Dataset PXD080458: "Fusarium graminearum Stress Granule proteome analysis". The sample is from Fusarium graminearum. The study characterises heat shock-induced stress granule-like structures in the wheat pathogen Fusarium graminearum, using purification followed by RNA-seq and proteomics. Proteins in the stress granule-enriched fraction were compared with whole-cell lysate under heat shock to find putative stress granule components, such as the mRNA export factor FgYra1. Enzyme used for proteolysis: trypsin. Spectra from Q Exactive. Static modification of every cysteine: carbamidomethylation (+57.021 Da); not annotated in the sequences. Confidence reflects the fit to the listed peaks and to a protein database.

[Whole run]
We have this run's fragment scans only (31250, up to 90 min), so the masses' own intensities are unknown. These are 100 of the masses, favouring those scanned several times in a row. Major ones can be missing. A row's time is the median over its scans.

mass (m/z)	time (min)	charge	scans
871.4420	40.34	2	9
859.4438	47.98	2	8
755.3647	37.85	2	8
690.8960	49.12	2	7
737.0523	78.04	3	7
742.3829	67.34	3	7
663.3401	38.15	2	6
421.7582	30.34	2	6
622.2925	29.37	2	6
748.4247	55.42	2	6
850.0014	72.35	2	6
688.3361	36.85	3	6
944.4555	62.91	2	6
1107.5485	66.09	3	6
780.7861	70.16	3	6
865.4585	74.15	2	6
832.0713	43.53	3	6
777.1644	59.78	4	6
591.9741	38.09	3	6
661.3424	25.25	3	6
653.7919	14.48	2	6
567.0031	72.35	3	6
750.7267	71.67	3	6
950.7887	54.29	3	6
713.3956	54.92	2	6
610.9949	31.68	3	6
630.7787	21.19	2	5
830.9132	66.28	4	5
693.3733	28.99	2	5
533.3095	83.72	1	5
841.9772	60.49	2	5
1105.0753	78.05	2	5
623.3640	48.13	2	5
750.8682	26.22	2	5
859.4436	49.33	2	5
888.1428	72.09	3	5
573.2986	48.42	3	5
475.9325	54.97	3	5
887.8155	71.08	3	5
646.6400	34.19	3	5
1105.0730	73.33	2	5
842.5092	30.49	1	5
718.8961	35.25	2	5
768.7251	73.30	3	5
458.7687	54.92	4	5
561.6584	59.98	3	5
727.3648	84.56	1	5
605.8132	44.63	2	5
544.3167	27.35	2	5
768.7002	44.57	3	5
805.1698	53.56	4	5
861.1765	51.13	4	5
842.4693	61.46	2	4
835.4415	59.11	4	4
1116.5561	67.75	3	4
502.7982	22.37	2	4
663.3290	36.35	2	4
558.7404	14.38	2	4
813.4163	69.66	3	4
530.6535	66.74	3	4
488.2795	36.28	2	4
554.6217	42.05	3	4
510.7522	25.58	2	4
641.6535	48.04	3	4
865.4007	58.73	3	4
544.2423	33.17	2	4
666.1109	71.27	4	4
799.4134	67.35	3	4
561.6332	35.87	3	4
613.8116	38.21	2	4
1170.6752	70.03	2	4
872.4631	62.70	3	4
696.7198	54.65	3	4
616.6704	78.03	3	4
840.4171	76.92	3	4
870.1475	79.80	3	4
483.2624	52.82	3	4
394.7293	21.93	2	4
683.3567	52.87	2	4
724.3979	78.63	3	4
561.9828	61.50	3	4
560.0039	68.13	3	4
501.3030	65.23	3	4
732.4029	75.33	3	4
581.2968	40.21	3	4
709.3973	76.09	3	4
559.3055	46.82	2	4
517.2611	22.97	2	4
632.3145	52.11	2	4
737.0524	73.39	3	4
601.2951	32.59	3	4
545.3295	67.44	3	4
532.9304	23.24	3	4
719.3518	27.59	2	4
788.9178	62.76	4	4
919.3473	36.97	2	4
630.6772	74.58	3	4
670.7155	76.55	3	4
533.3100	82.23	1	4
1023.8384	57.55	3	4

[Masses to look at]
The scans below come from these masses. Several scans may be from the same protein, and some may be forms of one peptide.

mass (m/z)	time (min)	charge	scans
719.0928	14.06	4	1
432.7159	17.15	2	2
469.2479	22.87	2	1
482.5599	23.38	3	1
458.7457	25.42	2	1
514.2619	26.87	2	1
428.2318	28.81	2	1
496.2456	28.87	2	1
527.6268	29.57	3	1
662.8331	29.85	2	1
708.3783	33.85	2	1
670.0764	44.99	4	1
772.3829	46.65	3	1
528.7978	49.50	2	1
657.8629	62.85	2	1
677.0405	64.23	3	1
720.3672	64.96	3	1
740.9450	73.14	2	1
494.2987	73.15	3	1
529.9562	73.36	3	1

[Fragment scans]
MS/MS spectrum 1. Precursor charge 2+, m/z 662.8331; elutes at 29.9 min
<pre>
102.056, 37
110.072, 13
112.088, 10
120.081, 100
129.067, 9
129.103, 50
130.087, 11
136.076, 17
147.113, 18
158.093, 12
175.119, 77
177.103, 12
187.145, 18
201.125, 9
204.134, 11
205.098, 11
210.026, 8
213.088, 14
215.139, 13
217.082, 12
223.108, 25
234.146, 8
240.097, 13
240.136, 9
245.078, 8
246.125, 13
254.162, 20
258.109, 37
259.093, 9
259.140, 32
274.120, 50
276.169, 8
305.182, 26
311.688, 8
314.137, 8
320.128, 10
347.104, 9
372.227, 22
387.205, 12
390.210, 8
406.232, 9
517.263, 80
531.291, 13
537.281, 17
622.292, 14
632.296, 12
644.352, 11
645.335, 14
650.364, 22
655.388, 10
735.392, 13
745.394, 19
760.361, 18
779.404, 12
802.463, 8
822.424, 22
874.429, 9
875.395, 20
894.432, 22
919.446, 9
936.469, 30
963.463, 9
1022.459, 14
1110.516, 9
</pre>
Annotated peaks: 129.103 is y1-H2O, 130.087 is y1-NH3, 147.113 is y1, 234.146 is y2, 258.109 is b3-H2O, 406.232 is y4, 735.392 is y7, 822.424 is y8, 919.446 is b9, 936.469 is y9
Top hit: SSTLNSLTDATSK
Probability: 90%
From: OBG-type G domain-containing protein (FUG_LOCUS179098, A0A4E9DSS6, Gibberella zeae)

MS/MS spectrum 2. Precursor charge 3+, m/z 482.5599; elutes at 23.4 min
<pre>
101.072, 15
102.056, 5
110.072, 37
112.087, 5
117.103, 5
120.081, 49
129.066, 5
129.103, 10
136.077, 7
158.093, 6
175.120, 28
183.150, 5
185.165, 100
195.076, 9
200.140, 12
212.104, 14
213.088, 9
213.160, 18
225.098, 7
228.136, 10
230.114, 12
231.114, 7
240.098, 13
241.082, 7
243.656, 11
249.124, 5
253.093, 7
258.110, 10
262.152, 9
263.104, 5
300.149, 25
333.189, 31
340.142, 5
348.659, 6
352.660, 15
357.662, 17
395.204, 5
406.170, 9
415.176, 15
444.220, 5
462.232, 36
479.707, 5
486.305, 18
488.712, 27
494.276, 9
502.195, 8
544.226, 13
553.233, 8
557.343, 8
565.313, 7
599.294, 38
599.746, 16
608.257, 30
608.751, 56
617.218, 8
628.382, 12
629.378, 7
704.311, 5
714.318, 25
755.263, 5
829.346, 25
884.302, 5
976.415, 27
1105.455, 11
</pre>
Annotated peaks: 101.072 is immonium Q, 102.056 is immonium E, 110.072 is immonium H, 112.087 is immonium R-NH3, 120.081 is immonium F, 158.093 is y1-NH3, 175.120 is y1, 185.165 is a2, 200.140 is int VQ-CO, 213.160 is b2, 225.098 is int DH-CO, 228.136 is int VQ, 230.114 is int QE-CO, 240.098 is int QE-H2O, 253.093 is int DH, 258.110 is int QE, 262.152 is y2, 263.104 is int FD, 300.149 is y5++, 333.189 is y3, 348.659 is y6-H2O++, 357.662 is y6++, 406.170 is y7-H2O++, 415.176 is y7++, 444.220 is y4-H2O, 462.232 is y4, 479.707 is y8-H2O++, 488.712 is y8++, 544.226 is y9-H2O++, 553.233 is y9++, 599.294 is y5, 608.257 is y10-H2O++, 608.751 is y10-NH3++, 714.318 is y6, 829.346 is y7, 976.415 is y8, 1105.455 is y9
Top hit: LVQEFDDHEASR
Probability: 99%
From: ABC transporter domain-containing protein (FUG_LOCUS602, A0A4E9E9S3, Gibberella zeae)

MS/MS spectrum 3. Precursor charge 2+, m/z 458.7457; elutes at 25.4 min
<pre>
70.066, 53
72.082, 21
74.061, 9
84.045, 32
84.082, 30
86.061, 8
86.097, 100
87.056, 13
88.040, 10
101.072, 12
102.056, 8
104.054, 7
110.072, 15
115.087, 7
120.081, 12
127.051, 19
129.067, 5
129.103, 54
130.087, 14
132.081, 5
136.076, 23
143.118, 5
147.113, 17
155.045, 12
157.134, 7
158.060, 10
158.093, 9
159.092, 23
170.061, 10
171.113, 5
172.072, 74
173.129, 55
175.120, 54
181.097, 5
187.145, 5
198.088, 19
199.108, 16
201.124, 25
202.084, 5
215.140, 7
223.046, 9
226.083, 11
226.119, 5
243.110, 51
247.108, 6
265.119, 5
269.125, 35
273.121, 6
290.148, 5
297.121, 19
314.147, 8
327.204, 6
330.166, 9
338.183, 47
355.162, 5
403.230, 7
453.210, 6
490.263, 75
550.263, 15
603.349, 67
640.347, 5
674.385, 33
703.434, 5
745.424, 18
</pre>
Annotated peaks: 86.097 is immonium L/I, 87.056 is immonium N, 88.040 is immonium D, 155.045 is b2-NH3, 158.093 is y1-NH3, 172.072 is b2, 173.129 is int IS-CO, 175.120 is y1, 201.124 is int IS, 226.083 is b3-NH3, 243.110 is b3, 273.121 is y2-NH3, 290.148 is y2, 297.121 is b4-NH3, 314.147 is b4, 403.230 is y3, 490.263 is y4, 603.349 is y5, 674.385 is y6, 745.424 is y7
Top hit: GNAAISLDR
Probability: 99%
From: ABC transporter domain-containing protein (FUG_LOCUS602, A0A4E9E9S3, Gibberella zeae)

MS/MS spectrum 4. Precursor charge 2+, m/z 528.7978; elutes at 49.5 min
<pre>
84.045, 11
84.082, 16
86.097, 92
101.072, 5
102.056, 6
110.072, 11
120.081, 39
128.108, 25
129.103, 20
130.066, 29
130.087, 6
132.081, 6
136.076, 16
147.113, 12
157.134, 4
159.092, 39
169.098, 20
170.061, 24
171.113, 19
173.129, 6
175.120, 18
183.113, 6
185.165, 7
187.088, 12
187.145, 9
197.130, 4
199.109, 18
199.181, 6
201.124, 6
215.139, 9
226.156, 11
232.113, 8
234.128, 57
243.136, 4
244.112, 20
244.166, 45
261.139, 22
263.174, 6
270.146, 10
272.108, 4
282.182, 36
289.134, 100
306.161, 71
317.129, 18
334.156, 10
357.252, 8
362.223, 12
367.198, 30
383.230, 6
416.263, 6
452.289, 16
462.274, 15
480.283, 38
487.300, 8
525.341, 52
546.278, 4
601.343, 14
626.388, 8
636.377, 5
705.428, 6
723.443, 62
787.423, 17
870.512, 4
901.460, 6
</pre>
Annotated peaks: 84.082 is immonium K-NH3, 86.097 is immonium L/I, 120.081 is immonium F, 129.103 is y1-H2O, 130.087 is y1-NH3, 147.113 is y1, 159.092 is immonium W, 226.156 is y2-H2O, 244.166 is y2, 263.174 is y5++, 270.146 is int TPA, 282.182 is int PAL, 306.161 is a2, 334.156 is b2, 357.252 is y3, 362.223 is y7++, 367.198 is int PTPA, 383.230 is int TPAL, 480.283 is int PTPAL, 525.341 is y5, 626.388 is y6, 705.428 is y7-H2O, 723.443 is y7, 870.512 is y8
Top hit: WFPTPALPK
Probability: 99%
From: Uncharacterized protein (FUG_LOCUS18770, A0A679NZR7, Gibberella zeae)

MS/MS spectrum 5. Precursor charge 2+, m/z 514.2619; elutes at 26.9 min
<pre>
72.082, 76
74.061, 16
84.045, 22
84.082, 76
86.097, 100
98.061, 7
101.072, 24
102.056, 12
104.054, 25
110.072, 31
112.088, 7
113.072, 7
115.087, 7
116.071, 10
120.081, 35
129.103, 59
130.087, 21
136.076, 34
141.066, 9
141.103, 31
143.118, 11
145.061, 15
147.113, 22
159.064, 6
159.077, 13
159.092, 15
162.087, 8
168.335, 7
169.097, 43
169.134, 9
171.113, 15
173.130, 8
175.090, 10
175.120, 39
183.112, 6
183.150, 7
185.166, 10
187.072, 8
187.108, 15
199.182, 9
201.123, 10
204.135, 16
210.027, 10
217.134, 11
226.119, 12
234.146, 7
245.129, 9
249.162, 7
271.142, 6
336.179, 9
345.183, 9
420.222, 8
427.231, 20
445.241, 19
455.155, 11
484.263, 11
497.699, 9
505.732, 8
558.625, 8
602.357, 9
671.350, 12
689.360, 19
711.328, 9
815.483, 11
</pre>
Annotated peaks: no assignments
Top hit: no peptide assigned

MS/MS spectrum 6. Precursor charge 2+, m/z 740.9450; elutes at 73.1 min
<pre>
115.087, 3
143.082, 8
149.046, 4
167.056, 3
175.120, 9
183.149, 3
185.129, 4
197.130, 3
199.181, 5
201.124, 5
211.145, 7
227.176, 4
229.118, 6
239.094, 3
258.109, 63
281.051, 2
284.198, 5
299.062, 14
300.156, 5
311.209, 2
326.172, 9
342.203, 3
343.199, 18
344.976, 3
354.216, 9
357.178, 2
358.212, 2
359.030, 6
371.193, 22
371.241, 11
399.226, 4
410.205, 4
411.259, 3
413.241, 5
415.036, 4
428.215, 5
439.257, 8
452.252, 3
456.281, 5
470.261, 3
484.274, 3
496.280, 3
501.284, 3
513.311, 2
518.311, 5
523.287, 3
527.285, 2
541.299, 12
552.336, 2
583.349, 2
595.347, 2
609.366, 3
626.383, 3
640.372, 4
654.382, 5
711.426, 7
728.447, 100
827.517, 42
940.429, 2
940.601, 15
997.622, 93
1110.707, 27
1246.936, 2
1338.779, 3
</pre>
Annotated peaks: 115.087 is a2, 143.082 is b2, 175.120 is y1, 183.149 is int PI-CO, 197.130 is int VP, 199.181 is int LL-CO, 201.124 is int DL-CO, 211.145 is int PI, 227.176 is int LL, 229.118 is int DL, 258.109 is b3, 284.198 is int LLG, 300.156 is int ADL, 342.203 is int DLL, 343.199 is a4, 354.216 is y3-NH3, 358.212 is int PIF, 371.193 is b4, 371.241 is y3, 399.226 is int DLLG, 413.241 is int ADLL, 456.281 is a5, 484.274 is b5, 501.284 is y4-NH3, 518.311 is y4, 523.287 is b6-H2O, 541.299 is b6, 654.382 is b7, 711.426 is y6-NH3, 728.447 is y6, 827.517 is y7, 940.601 is y8, 997.622 is y9, 1110.707 is y10
Top hit: AADLLGLVPIFPVR
Probability: 99%
From: OBG-type G domain-containing protein (FUG_LOCUS179098, A0A4E9DSS6, Gibberella zeae)

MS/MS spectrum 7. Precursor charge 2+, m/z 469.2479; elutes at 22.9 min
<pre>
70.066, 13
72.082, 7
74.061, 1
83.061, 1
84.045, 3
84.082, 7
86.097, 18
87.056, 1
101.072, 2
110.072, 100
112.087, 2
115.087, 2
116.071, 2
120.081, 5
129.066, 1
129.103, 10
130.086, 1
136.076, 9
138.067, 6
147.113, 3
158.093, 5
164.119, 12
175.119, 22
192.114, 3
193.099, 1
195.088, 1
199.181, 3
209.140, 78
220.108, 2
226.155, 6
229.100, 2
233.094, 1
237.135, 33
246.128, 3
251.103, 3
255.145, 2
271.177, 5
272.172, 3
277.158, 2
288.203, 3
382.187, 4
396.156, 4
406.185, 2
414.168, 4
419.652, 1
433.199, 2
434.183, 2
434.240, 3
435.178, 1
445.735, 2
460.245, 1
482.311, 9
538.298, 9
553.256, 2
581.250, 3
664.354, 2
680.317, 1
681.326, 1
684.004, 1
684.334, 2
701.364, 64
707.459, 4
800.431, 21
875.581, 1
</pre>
Annotated peaks: 72.082 is immonium V, 86.097 is immonium L/I, 110.072 is immonium H, 112.087 is immonium R-NH3, 136.076 is immonium Y, 158.093 is y1-NH3, 175.119 is y1, 209.140 is a2, 233.094 is int YS-H2O, 237.135 is b2, 251.103 is int YS, 271.177 is y2-NH3, 288.203 is y2, 396.156 is int YSY-H2O, 414.168 is int YSY, 434.240 is y3-NH3, 460.245 is p-H2O++, 538.298 is y4, 684.334 is y5-NH3, 701.364 is y5, 800.431 is y6
Top hit: HVYSYLR
Probability: 99%
From: Elongator complex protein 6 (FUG_LOCUS55267, A0A679NUS8, Gibberella zeae)

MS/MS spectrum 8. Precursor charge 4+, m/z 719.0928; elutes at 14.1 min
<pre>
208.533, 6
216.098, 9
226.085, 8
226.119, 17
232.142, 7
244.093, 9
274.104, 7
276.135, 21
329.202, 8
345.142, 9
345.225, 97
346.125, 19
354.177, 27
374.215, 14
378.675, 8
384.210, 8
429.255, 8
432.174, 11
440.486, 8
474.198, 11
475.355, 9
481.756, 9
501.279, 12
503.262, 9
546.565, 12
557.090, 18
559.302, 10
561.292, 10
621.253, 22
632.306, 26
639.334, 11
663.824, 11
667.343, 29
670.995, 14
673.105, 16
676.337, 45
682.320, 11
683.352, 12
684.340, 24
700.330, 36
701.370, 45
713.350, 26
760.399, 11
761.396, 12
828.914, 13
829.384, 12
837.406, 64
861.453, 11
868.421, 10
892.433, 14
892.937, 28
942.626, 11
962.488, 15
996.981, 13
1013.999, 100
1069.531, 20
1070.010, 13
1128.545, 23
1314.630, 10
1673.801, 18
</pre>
Annotated peaks: 345.142 is int TNE, 354.177 is int QPQ, 374.215 is y3, 432.174 is int STNE, 481.756 is y8++, 503.262 is y4, 632.306 is y5, 676.337 is y17+++, 760.399 is y6, 828.914 is y14-NH3++, 829.384 is b8-H2O, 837.406 is y14++, 861.453 is y7, 892.433 is y15-H2O++, 892.937 is y15-NH3++, 962.488 is y8, 1013.999 is y17++, 1069.531 is y18-NH3++, 1128.545 is y19++, 1314.630 is b23++, 1673.801 is y14
Top hit: SVSTNETQPQQPNKENETTKEEQAR
Probability: 90%
From: MOZ protein represents a chromatin-associated acetyltransferase (FUG_LOCUS103911, A0A4U9EUT9, Gibberella zeae)

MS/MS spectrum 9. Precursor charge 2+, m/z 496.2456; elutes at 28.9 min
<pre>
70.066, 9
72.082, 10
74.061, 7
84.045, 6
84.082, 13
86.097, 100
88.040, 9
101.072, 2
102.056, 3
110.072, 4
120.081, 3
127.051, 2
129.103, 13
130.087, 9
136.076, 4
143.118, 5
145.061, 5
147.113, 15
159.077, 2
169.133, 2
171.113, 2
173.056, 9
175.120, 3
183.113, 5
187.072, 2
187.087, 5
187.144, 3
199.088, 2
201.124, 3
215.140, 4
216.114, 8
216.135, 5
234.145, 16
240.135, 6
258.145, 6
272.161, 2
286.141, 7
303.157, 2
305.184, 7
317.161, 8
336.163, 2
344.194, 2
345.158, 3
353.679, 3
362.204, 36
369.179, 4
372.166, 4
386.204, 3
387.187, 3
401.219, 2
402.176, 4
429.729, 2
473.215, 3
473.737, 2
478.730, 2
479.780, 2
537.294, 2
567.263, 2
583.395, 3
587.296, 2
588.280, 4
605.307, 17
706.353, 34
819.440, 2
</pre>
Annotated peaks: no assignments
Top hit: no peptide assigned

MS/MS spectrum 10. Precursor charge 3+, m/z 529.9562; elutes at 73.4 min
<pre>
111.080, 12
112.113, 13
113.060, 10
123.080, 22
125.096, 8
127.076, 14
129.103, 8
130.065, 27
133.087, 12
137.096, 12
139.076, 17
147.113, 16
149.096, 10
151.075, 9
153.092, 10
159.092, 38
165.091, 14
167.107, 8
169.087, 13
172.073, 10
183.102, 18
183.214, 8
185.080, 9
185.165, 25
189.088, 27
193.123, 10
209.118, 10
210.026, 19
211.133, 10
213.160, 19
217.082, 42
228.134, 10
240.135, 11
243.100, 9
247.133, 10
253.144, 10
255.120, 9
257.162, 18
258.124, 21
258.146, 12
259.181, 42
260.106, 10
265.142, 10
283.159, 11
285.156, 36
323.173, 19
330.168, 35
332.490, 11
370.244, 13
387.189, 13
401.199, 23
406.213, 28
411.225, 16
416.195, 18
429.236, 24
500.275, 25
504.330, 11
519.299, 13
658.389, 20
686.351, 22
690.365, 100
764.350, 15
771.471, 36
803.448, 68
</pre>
Annotated peaks: 129.103 is y1-H2O, 147.113 is y1, 159.092 is immonium W, 189.088 is a2, 217.082 is b2, 257.162 is y2-H2O, 258.146 is y2-NH3, 285.156 is int LGN, 330.168 is b3, 406.213 is y3, 411.225 is b4-H2O, 416.195 is int GNLM, 429.236 is b4, 500.275 is b5, 519.299 is y4, 686.351 is b6, 690.365 is y6, 803.448 is y7
Top hit: SEIVAWVLGNLMQK
Probability: 99%
From: OBG-type G domain-containing protein (FUG_LOCUS179098, A0A4E9DSS6, Gibberella zeae)

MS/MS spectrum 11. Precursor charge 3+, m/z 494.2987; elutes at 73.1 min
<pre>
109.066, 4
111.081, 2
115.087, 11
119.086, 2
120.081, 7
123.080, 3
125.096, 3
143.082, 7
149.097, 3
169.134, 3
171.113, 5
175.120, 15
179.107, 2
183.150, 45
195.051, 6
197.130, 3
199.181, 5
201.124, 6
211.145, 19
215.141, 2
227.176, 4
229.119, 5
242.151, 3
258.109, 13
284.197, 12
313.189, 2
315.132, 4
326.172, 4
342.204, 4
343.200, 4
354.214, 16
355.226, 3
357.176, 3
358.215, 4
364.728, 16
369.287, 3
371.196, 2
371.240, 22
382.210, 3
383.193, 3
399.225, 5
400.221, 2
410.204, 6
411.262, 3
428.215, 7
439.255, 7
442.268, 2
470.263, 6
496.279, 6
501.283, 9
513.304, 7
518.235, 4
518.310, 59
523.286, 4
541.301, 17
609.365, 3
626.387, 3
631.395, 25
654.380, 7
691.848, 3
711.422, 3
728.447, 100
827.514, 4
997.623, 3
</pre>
The same neutral mass as scan 6, in a different charge state and at about the same time. Recurring here: scan 6's b6, b7, y1, y3, y4, y6, y7 and y9.
Annotated peaks: 115.087 is a2, 120.081 is immonium F, 143.082 is b2, 169.134 is int VP-CO, 171.113 is int LG, 175.120 is y1, 183.150 is int PI-CO, 197.130 is int VP, 199.181 is int LL-CO, 201.124 is int DL-CO, 211.145 is int PI, 227.176 is int LL, 229.119 is int DL, 258.109 is b3, 284.197 is int LLG, 342.204 is int DLL, 343.200 is a4, 354.214 is y3-NH3, 358.215 is int PIF, 364.728 is y6++, 371.196 is b4, 371.240 is y3, 399.225 is int DLLG, 501.283 is y4-NH3, 513.304 is a6, 518.310 is y4, 523.286 is b6-H2O, 541.301 is b6, 626.387 is a7, 631.395 is y5, 654.380 is b7, 711.422 is y6-NH3, 728.447 is y6, 827.514 is y7, 997.623 is y9
Top hit: AADLLGLVPIFPVR
Probability: 99%
From: OBG-type G domain-containing protein (FUG_LOCUS179098, A0A4E9DSS6, Gibberella zeae)

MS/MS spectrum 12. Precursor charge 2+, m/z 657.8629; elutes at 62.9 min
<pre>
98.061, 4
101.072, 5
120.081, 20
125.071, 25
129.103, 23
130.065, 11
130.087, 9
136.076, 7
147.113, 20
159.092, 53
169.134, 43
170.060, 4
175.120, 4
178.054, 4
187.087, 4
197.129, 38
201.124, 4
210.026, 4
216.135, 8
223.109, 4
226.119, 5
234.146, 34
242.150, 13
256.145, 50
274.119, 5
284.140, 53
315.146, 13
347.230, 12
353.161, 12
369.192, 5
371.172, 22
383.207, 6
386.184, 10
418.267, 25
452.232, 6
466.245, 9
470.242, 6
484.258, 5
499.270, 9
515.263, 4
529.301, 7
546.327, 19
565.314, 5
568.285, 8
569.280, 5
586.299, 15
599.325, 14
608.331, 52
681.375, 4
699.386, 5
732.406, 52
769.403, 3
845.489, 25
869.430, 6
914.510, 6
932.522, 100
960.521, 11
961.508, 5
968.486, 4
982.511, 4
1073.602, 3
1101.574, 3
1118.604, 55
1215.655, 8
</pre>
Annotated peaks: 101.072 is immonium Q, 129.103 is y1-H2O, 130.087 is y1-NH3, 147.113 is y1, 159.092 is immonium W, 169.134 is a2, 197.129 is b2, 201.124 is int SI, 216.135 is y2-H2O, 234.146 is y2, 256.145 is int PW-CO, 274.119 is int WS, 284.140 is int PW, 315.146 is int WQ, 347.230 is y3, 353.161 is int PWS-H2O, 371.172 is int PWS, 383.207 is b3, 386.184 is int WQA, 418.267 is y4, 452.232 is b4-H2O, 470.242 is b4, 484.258 is int PWSI, 499.270 is int IWQA, 515.263 is int SIWQ, 529.301 is y5-NH3, 546.327 is y5, 565.314 is b5-H2O, 599.325 is y10-H2O++, 608.331 is y10++, 732.406 is y6, 769.403 is b6, 845.489 is y7, 914.510 is y8-H2O, 932.522 is y8, 1101.574 is y9-NH3, 1118.604 is y9, 1215.655 is y10
Top hit: VPWSIWQALSK
Probability: 99%
From: Chromosome 1, complete genome (FG02725.1, I1S5R5, Gibberella zeae)

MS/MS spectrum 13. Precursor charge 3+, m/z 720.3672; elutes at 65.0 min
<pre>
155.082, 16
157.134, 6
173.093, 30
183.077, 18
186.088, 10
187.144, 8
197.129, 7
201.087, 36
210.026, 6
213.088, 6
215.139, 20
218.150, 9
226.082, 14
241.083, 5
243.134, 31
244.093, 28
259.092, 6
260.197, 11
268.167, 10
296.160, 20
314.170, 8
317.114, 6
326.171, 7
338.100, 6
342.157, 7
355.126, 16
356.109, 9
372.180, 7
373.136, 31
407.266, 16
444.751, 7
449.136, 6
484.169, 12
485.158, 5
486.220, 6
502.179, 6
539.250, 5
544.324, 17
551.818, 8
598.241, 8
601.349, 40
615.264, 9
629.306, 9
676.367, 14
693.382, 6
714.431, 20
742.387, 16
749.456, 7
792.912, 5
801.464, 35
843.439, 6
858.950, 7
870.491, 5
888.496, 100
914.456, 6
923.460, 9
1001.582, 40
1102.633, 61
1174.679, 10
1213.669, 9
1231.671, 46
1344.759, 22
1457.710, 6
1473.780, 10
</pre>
Annotated peaks: 173.093 is a2, 183.077 is b2-H2O, 187.144 is int TL-CO, 197.129 is int TL-H2O, 201.087 is b2, 215.139 is int TL, 226.082 is int EN-H2O, 241.083 is int EE-H2O, 243.134 is int LE, 244.093 is int EN, 259.092 is int EE, 260.197 is y2, 296.160 is b3-H2O, 314.170 is b3, 342.157 is int GHF, 355.126 is int ENE-H2O, 372.180 is int EEL, 373.136 is int ENE, 407.266 is y3, 444.751 is y8++, 486.220 is int LENE, 502.179 is int ENEE, 539.250 is b5-H2O, 544.324 is y4, 551.818 is y10++, 601.349 is y5, 714.431 is y6, 792.912 is y14-H2O++, 801.464 is y7, 858.950 is y15++, 870.491 is y8-H2O, 888.496 is y8, 914.456 is y16-H2O++, 923.460 is y16++, 1001.582 is y9, 1102.633 is y10, 1213.669 is y11-H2O, 1231.671 is y11, 1344.759 is y12
Top hit: EALENEELETLSSLGHFLK
Probability: 99%
From: HPt domain-containing protein (FUG_LOCUS72853, A0A2H3GKD2, Gibberella zeae)

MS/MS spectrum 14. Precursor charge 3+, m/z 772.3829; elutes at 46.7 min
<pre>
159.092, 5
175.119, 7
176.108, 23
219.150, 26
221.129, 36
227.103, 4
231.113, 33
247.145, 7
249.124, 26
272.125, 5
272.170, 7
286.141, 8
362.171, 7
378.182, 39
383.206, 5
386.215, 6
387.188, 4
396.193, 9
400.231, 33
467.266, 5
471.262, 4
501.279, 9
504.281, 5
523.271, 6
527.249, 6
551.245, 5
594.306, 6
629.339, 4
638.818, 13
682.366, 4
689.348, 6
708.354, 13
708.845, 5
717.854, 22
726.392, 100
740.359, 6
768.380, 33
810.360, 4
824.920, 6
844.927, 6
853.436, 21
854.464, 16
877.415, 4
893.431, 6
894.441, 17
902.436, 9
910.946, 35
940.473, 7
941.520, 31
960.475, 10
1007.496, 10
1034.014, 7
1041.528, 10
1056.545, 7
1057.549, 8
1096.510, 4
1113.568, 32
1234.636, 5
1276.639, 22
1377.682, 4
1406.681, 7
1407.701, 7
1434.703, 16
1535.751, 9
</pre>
Annotated peaks: 175.119 is y1, 219.150 is int FV-CO, 221.129 is a2, 231.113 is b2-H2O, 247.145 is int FV, 249.124 is b2, 272.125 is int VDG, 286.141 is int DGL, 362.171 is int FVD, 378.182 is b3-H2O, 383.206 is y4-NH3, 387.188 is int DGLT, 396.193 is b3, 400.231 is y4, 471.262 is y9++, 501.279 is y5, 629.339 is y6, 638.818 is y12++, 689.348 is y13++, 708.845 is y14-H2O++, 717.854 is y14++, 726.392 is y7, 768.380 is y15++, 824.920 is y16++, 844.927 is y17-NH3++, 853.436 is y17++, 902.436 is y18-NH3++, 910.946 is y18++, 941.520 is y9, 960.475 is y19++, 1034.014 is y20++, 1056.545 is y10, 1057.549 is y10 M+1, 1113.568 is y11, 1276.639 is y12, 1377.682 is y13, 1434.703 is y14, 1535.751 is y15
Top hit: FTFVDGLTGTYGDSKPQTPGAR
Probability: 99%
From: Elongator complex protein 6 (FUG_LOCUS55267, A0A679NUS8, Gibberella zeae)

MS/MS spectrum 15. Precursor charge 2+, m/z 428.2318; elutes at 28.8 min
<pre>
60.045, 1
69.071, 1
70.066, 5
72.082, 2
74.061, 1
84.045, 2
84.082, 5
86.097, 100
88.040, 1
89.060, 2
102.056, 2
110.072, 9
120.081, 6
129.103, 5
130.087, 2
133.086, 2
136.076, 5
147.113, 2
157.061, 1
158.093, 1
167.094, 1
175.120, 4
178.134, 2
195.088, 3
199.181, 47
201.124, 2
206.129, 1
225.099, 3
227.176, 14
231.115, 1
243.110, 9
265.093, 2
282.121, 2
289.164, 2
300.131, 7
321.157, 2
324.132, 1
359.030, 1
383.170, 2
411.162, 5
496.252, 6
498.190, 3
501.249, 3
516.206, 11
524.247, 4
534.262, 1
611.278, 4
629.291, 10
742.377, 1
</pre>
Annotated peaks: no assignments
Top hit: no confident match

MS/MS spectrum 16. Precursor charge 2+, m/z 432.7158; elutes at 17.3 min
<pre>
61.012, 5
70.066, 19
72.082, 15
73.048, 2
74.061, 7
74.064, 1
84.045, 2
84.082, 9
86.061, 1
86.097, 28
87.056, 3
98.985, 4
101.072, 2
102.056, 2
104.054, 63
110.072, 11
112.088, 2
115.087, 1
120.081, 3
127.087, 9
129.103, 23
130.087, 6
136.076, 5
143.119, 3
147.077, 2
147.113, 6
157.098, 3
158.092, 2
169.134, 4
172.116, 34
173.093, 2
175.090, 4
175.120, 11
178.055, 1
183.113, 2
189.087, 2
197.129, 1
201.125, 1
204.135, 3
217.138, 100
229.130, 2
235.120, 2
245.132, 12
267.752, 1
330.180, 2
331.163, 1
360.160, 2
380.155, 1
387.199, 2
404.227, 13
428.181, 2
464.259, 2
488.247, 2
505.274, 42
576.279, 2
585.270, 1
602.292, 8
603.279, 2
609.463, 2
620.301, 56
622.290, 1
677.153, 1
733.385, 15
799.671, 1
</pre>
Annotated peaks: 74.061 is immonium T, 86.097 is immonium L/I, 104.054 is immonium M, 112.088 is immonium R-NH3, 158.092 is y1-NH3, 173.093 is int TA, 175.120 is y1, 217.138 is a2, 229.130 is y2-NH3, 245.132 is b2, 330.180 is y3-NH3, 331.163 is int TGTA, 360.160 is b3, 387.199 is y4-NH3, 404.227 is y4, 488.247 is y5-NH3, 505.274 is y5, 602.292 is y6-H2O, 603.279 is y6-NH3, 620.301 is y6, 733.385 is y7
Top hit: MLDTGTAR
Probability: 99%
From: Elongator complex protein 6 (FUG_LOCUS55267, A0A679NUS8, Gibberella zeae)

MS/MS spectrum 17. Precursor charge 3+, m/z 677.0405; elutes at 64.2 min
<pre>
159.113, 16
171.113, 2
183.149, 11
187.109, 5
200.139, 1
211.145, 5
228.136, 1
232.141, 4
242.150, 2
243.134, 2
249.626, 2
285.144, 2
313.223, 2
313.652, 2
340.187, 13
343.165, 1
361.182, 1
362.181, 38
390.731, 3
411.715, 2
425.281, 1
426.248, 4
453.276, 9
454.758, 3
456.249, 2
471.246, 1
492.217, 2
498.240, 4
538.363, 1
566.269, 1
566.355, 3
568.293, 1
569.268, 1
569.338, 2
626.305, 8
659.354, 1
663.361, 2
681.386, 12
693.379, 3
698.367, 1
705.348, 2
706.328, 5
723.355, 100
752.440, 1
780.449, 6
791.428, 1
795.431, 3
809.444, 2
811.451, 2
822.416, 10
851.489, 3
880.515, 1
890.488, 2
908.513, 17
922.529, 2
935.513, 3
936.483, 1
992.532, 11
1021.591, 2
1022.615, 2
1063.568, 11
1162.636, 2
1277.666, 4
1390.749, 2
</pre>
Annotated peaks: 159.113 is a2, 171.113 is int VA, 183.149 is int PI-CO, 187.109 is b2, 211.145 is int PI, 228.136 is int VAG, 232.141 is y2, 242.150 is int AGL, 243.134 is int IE, 249.626 is y4++, 285.144 is y5++, 313.652 is y6++, 340.187 is int PIE, 343.165 is int DVAG, 361.182 is y3, 362.181 is y7++, 411.715 is y8++, 471.246 is int ELLD, 498.240 is y4, 566.355 is int PIELL, 626.305 is y6, 681.386 is int PIELLD, 705.348 is y7-H2O, 706.328 is y7-NH3, 723.355 is y7, 822.416 is y8, 890.488 is b18-H2O++, 935.513 is y9, 992.532 is y10, 1063.568 is y11, 1162.636 is y12, 1277.666 is y13, 1390.749 is y14
Top hit: SVPIELLDVAGLVPGAHEGR
Probability: 99%
From: OBG-type G domain-containing protein (FUG_LOCUS179098, A0A4E9DSS6, Gibberella zeae)

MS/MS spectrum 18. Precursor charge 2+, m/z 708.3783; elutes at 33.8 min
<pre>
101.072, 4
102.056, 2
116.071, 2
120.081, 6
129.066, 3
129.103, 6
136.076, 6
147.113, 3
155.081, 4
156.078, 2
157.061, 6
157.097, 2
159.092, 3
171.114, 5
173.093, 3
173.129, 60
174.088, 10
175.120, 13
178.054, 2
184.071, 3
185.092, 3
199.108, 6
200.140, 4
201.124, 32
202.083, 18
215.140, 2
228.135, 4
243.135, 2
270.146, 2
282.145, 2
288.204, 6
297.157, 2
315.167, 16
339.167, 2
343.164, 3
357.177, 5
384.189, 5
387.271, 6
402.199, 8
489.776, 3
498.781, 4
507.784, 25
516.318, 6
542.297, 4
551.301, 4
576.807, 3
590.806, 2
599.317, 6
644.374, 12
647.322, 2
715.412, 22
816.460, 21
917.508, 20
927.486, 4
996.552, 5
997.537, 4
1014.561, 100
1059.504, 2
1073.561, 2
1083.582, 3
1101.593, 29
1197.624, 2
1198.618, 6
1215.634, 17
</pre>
Annotated peaks: 101.072 is immonium Q, 102.056 is immonium E, 155.081 is int TA-H2O, 157.097 is int SP-CO, 171.114 is int PT-CO, 173.093 is int TA, 173.129 is a2, 174.088 is int NS-CO, 175.120 is y1, 184.071 is int NS-H2O, 185.092 is int SP, 199.108 is int PT, 200.140 is int LN-CO, 201.124 is b2, 202.083 is int NS, 228.135 is int LN, 288.204 is y2, 297.157 is b3-H2O, 315.167 is b3, 339.167 is int QEV-H2O, 357.177 is int QEV, 384.189 is b4-H2O, 387.271 is y3, 402.199 is b4, 498.781 is y9-H2O++, 507.784 is y9++, 516.318 is y4, 542.297 is y10-H2O++, 551.301 is y10++, 599.317 is y11-H2O++, 644.374 is y5, 715.412 is y6, 816.460 is y7, 917.508 is y8, 996.552 is y9-H2O, 997.537 is y9-NH3, 1014.561 is y9, 1083.582 is y10-H2O, 1101.593 is y10, 1197.624 is y11-H2O, 1198.618 is y11-NH3, 1215.634 is y11
Top hit: SLNSPTTAQEVLR
Probability: 99%
From: ABC transporter domain-containing protein (FUG_LOCUS602, A0A4E9E9S3, Gibberella zeae)

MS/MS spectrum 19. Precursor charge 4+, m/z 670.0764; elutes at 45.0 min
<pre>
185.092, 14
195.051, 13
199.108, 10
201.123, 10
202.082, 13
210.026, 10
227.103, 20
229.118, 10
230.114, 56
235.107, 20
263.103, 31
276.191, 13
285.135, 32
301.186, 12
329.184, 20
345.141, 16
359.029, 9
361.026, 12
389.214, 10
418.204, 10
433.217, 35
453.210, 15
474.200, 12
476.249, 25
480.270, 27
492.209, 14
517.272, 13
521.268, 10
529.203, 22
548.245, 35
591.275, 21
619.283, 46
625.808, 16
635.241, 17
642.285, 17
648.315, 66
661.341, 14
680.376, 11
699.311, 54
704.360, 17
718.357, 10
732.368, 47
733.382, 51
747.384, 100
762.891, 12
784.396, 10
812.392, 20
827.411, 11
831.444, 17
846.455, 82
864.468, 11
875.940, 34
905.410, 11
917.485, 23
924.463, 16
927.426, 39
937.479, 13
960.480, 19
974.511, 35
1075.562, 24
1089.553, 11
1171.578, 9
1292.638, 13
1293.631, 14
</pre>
Annotated peaks: 202.082 is int SGG, 230.114 is y5-NH3++, 285.135 is b2, 389.214 is y4, 476.249 is y5, 529.203 is b4, 642.285 is b5, 699.311 is b6, 733.382 is y8, 762.891 is y15++, 784.396 is a7, 812.392 is b7, 827.411 is y16++, 846.455 is y9, 875.940 is y17++, 927.426 is b8, 1089.553 is y11
Top hit: HFEDLGLDPEIANHNEIGSLSGGQK
Probability: 99%
From: ABC transporter domain-containing protein (FUG_LOCUS602, A0A4E9E9S3, Gibberella zeae)

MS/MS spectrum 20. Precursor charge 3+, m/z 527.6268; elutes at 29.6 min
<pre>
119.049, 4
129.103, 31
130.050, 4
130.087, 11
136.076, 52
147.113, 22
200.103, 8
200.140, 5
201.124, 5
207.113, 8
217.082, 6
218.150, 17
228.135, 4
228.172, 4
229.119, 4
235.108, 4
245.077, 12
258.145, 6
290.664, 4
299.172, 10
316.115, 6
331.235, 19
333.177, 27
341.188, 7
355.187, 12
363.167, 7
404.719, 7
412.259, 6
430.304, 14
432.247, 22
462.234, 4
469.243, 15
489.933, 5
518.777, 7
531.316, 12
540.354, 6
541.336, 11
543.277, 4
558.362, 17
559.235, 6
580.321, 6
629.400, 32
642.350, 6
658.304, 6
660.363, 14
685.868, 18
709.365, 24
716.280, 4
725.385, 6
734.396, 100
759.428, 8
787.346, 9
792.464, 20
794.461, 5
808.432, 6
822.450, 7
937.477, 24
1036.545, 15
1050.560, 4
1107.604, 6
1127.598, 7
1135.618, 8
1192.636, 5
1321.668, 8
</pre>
Annotated peaks: 129.103 is y1-H2O, 130.087 is y1-NH3, 147.113 is y1, 258.145 is y2-H2O, 333.177 is y3, 432.247 is y4, 489.933 is y14+++, 531.316 is y5, 580.321 is int PSRPAA, 642.350 is y12++, 660.363 is y6, 685.868 is y13++, 709.365 is b14-NH3++, 725.385 is y14-H2O++, 734.396 is y14++, 759.428 is y7, 822.450 is b8, 1050.560 is b10, 1127.598 is y11
Top hit: IPSRPAAEVEVVGEK
Probability: 99%
From: Uncharacterized protein (FUG_LOCUS18770, A0A679NZR7, Gibberella zeae)

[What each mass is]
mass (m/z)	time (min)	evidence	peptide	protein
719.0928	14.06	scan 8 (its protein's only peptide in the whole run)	SVSTNETQPQQPNKENETTKEEQAR	MOZ protein represents a chromatin-associated acetyltransferase (A0A4U9EUT9) (rests on one peptide)
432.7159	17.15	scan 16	MLDTGTAR	Elongator complex protein 6 (A0A679NUS8)
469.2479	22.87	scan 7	HVYSYLR	Elongator complex protein 6 (A0A679NUS8)
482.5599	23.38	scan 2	LVQEFDDHEASR	ABC transporter domain-containing protein (A0A4E9E9S3)
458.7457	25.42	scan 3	GNAAISLDR	ABC transporter domain-containing protein (A0A4E9E9S3)
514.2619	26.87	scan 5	unknown	-
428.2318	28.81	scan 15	unknown	-
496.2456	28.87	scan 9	unknown	-
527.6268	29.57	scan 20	IPSRPAAEVEVVGEK	Uncharacterized protein (A0A679NZR7)
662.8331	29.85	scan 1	SSTLNSLTDATSK	OBG-type G domain-containing protein (A0A4E9DSS6)
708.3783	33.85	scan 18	SLNSPTTAQEVLR	ABC transporter domain-containing protein (A0A4E9E9S3)
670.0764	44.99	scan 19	HFEDLGLDPEIANHNEIGSLSGGQK	ABC transporter domain-containing protein (A0A4E9E9S3)
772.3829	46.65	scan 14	FTFVDGLTGTYGDSKPQTPGAR	Elongator complex protein 6 (A0A679NUS8)
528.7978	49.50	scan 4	WFPTPALPK	Uncharacterized protein (A0A679NZR7)
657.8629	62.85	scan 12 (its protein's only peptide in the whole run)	VPWSIWQALSK	Chromosome 1, complete genome (I1S5R5) (rests on one peptide)
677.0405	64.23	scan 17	SVPIELLDVAGLVPGAHEGR	OBG-type G domain-containing protein (A0A4E9DSS6)
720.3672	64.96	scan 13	EALENEELETLSSLGHFLK	HPt domain-containing protein (A0A2H3GKD2)
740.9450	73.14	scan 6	AADLLGLVPIFPVR	OBG-type G domain-containing protein (A0A4E9DSS6)
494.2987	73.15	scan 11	AADLLGLVPIFPVR	OBG-type G domain-containing protein (A0A4E9DSS6)
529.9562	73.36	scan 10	SEIVAWVLGNLMQK	OBG-type G domain-containing protein (A0A4E9DSS6)

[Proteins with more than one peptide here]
- Scans 1, 6, 10, 11 and 17: 4 peptides of OBG-type G domain-containing protein (FUG_LOCUS179098, A0A4E9DSS6, Gibberella zeae). These scans cover residues 18-30, 92-111, 158-171 and 347-360 of its 433 residues.
- Scans 2, 3, 18 and 19: 4 peptides of ABC transporter domain-containing protein (FUG_LOCUS602, A0A4E9E9S3, Gibberella zeae). These scans cover residues 988-1000, 1584-1595, 1611-1635 and 1708-1716 of its 1796 residues.
- Scans 4 and 20: 2 peptides of Uncharacterized protein (FUG_LOCUS18770, A0A679NZR7, Gibberella zeae). These scans cover residues 112-126 and 210-218 of its 296 residues.
- Scans 7, 14 and 16: 3 peptides of Elongator complex protein 6 (FUG_LOCUS55267, A0A679NUS8, Gibberella zeae). These scans cover residues 41-47, 93-114 and 221-228 of its 267 residues.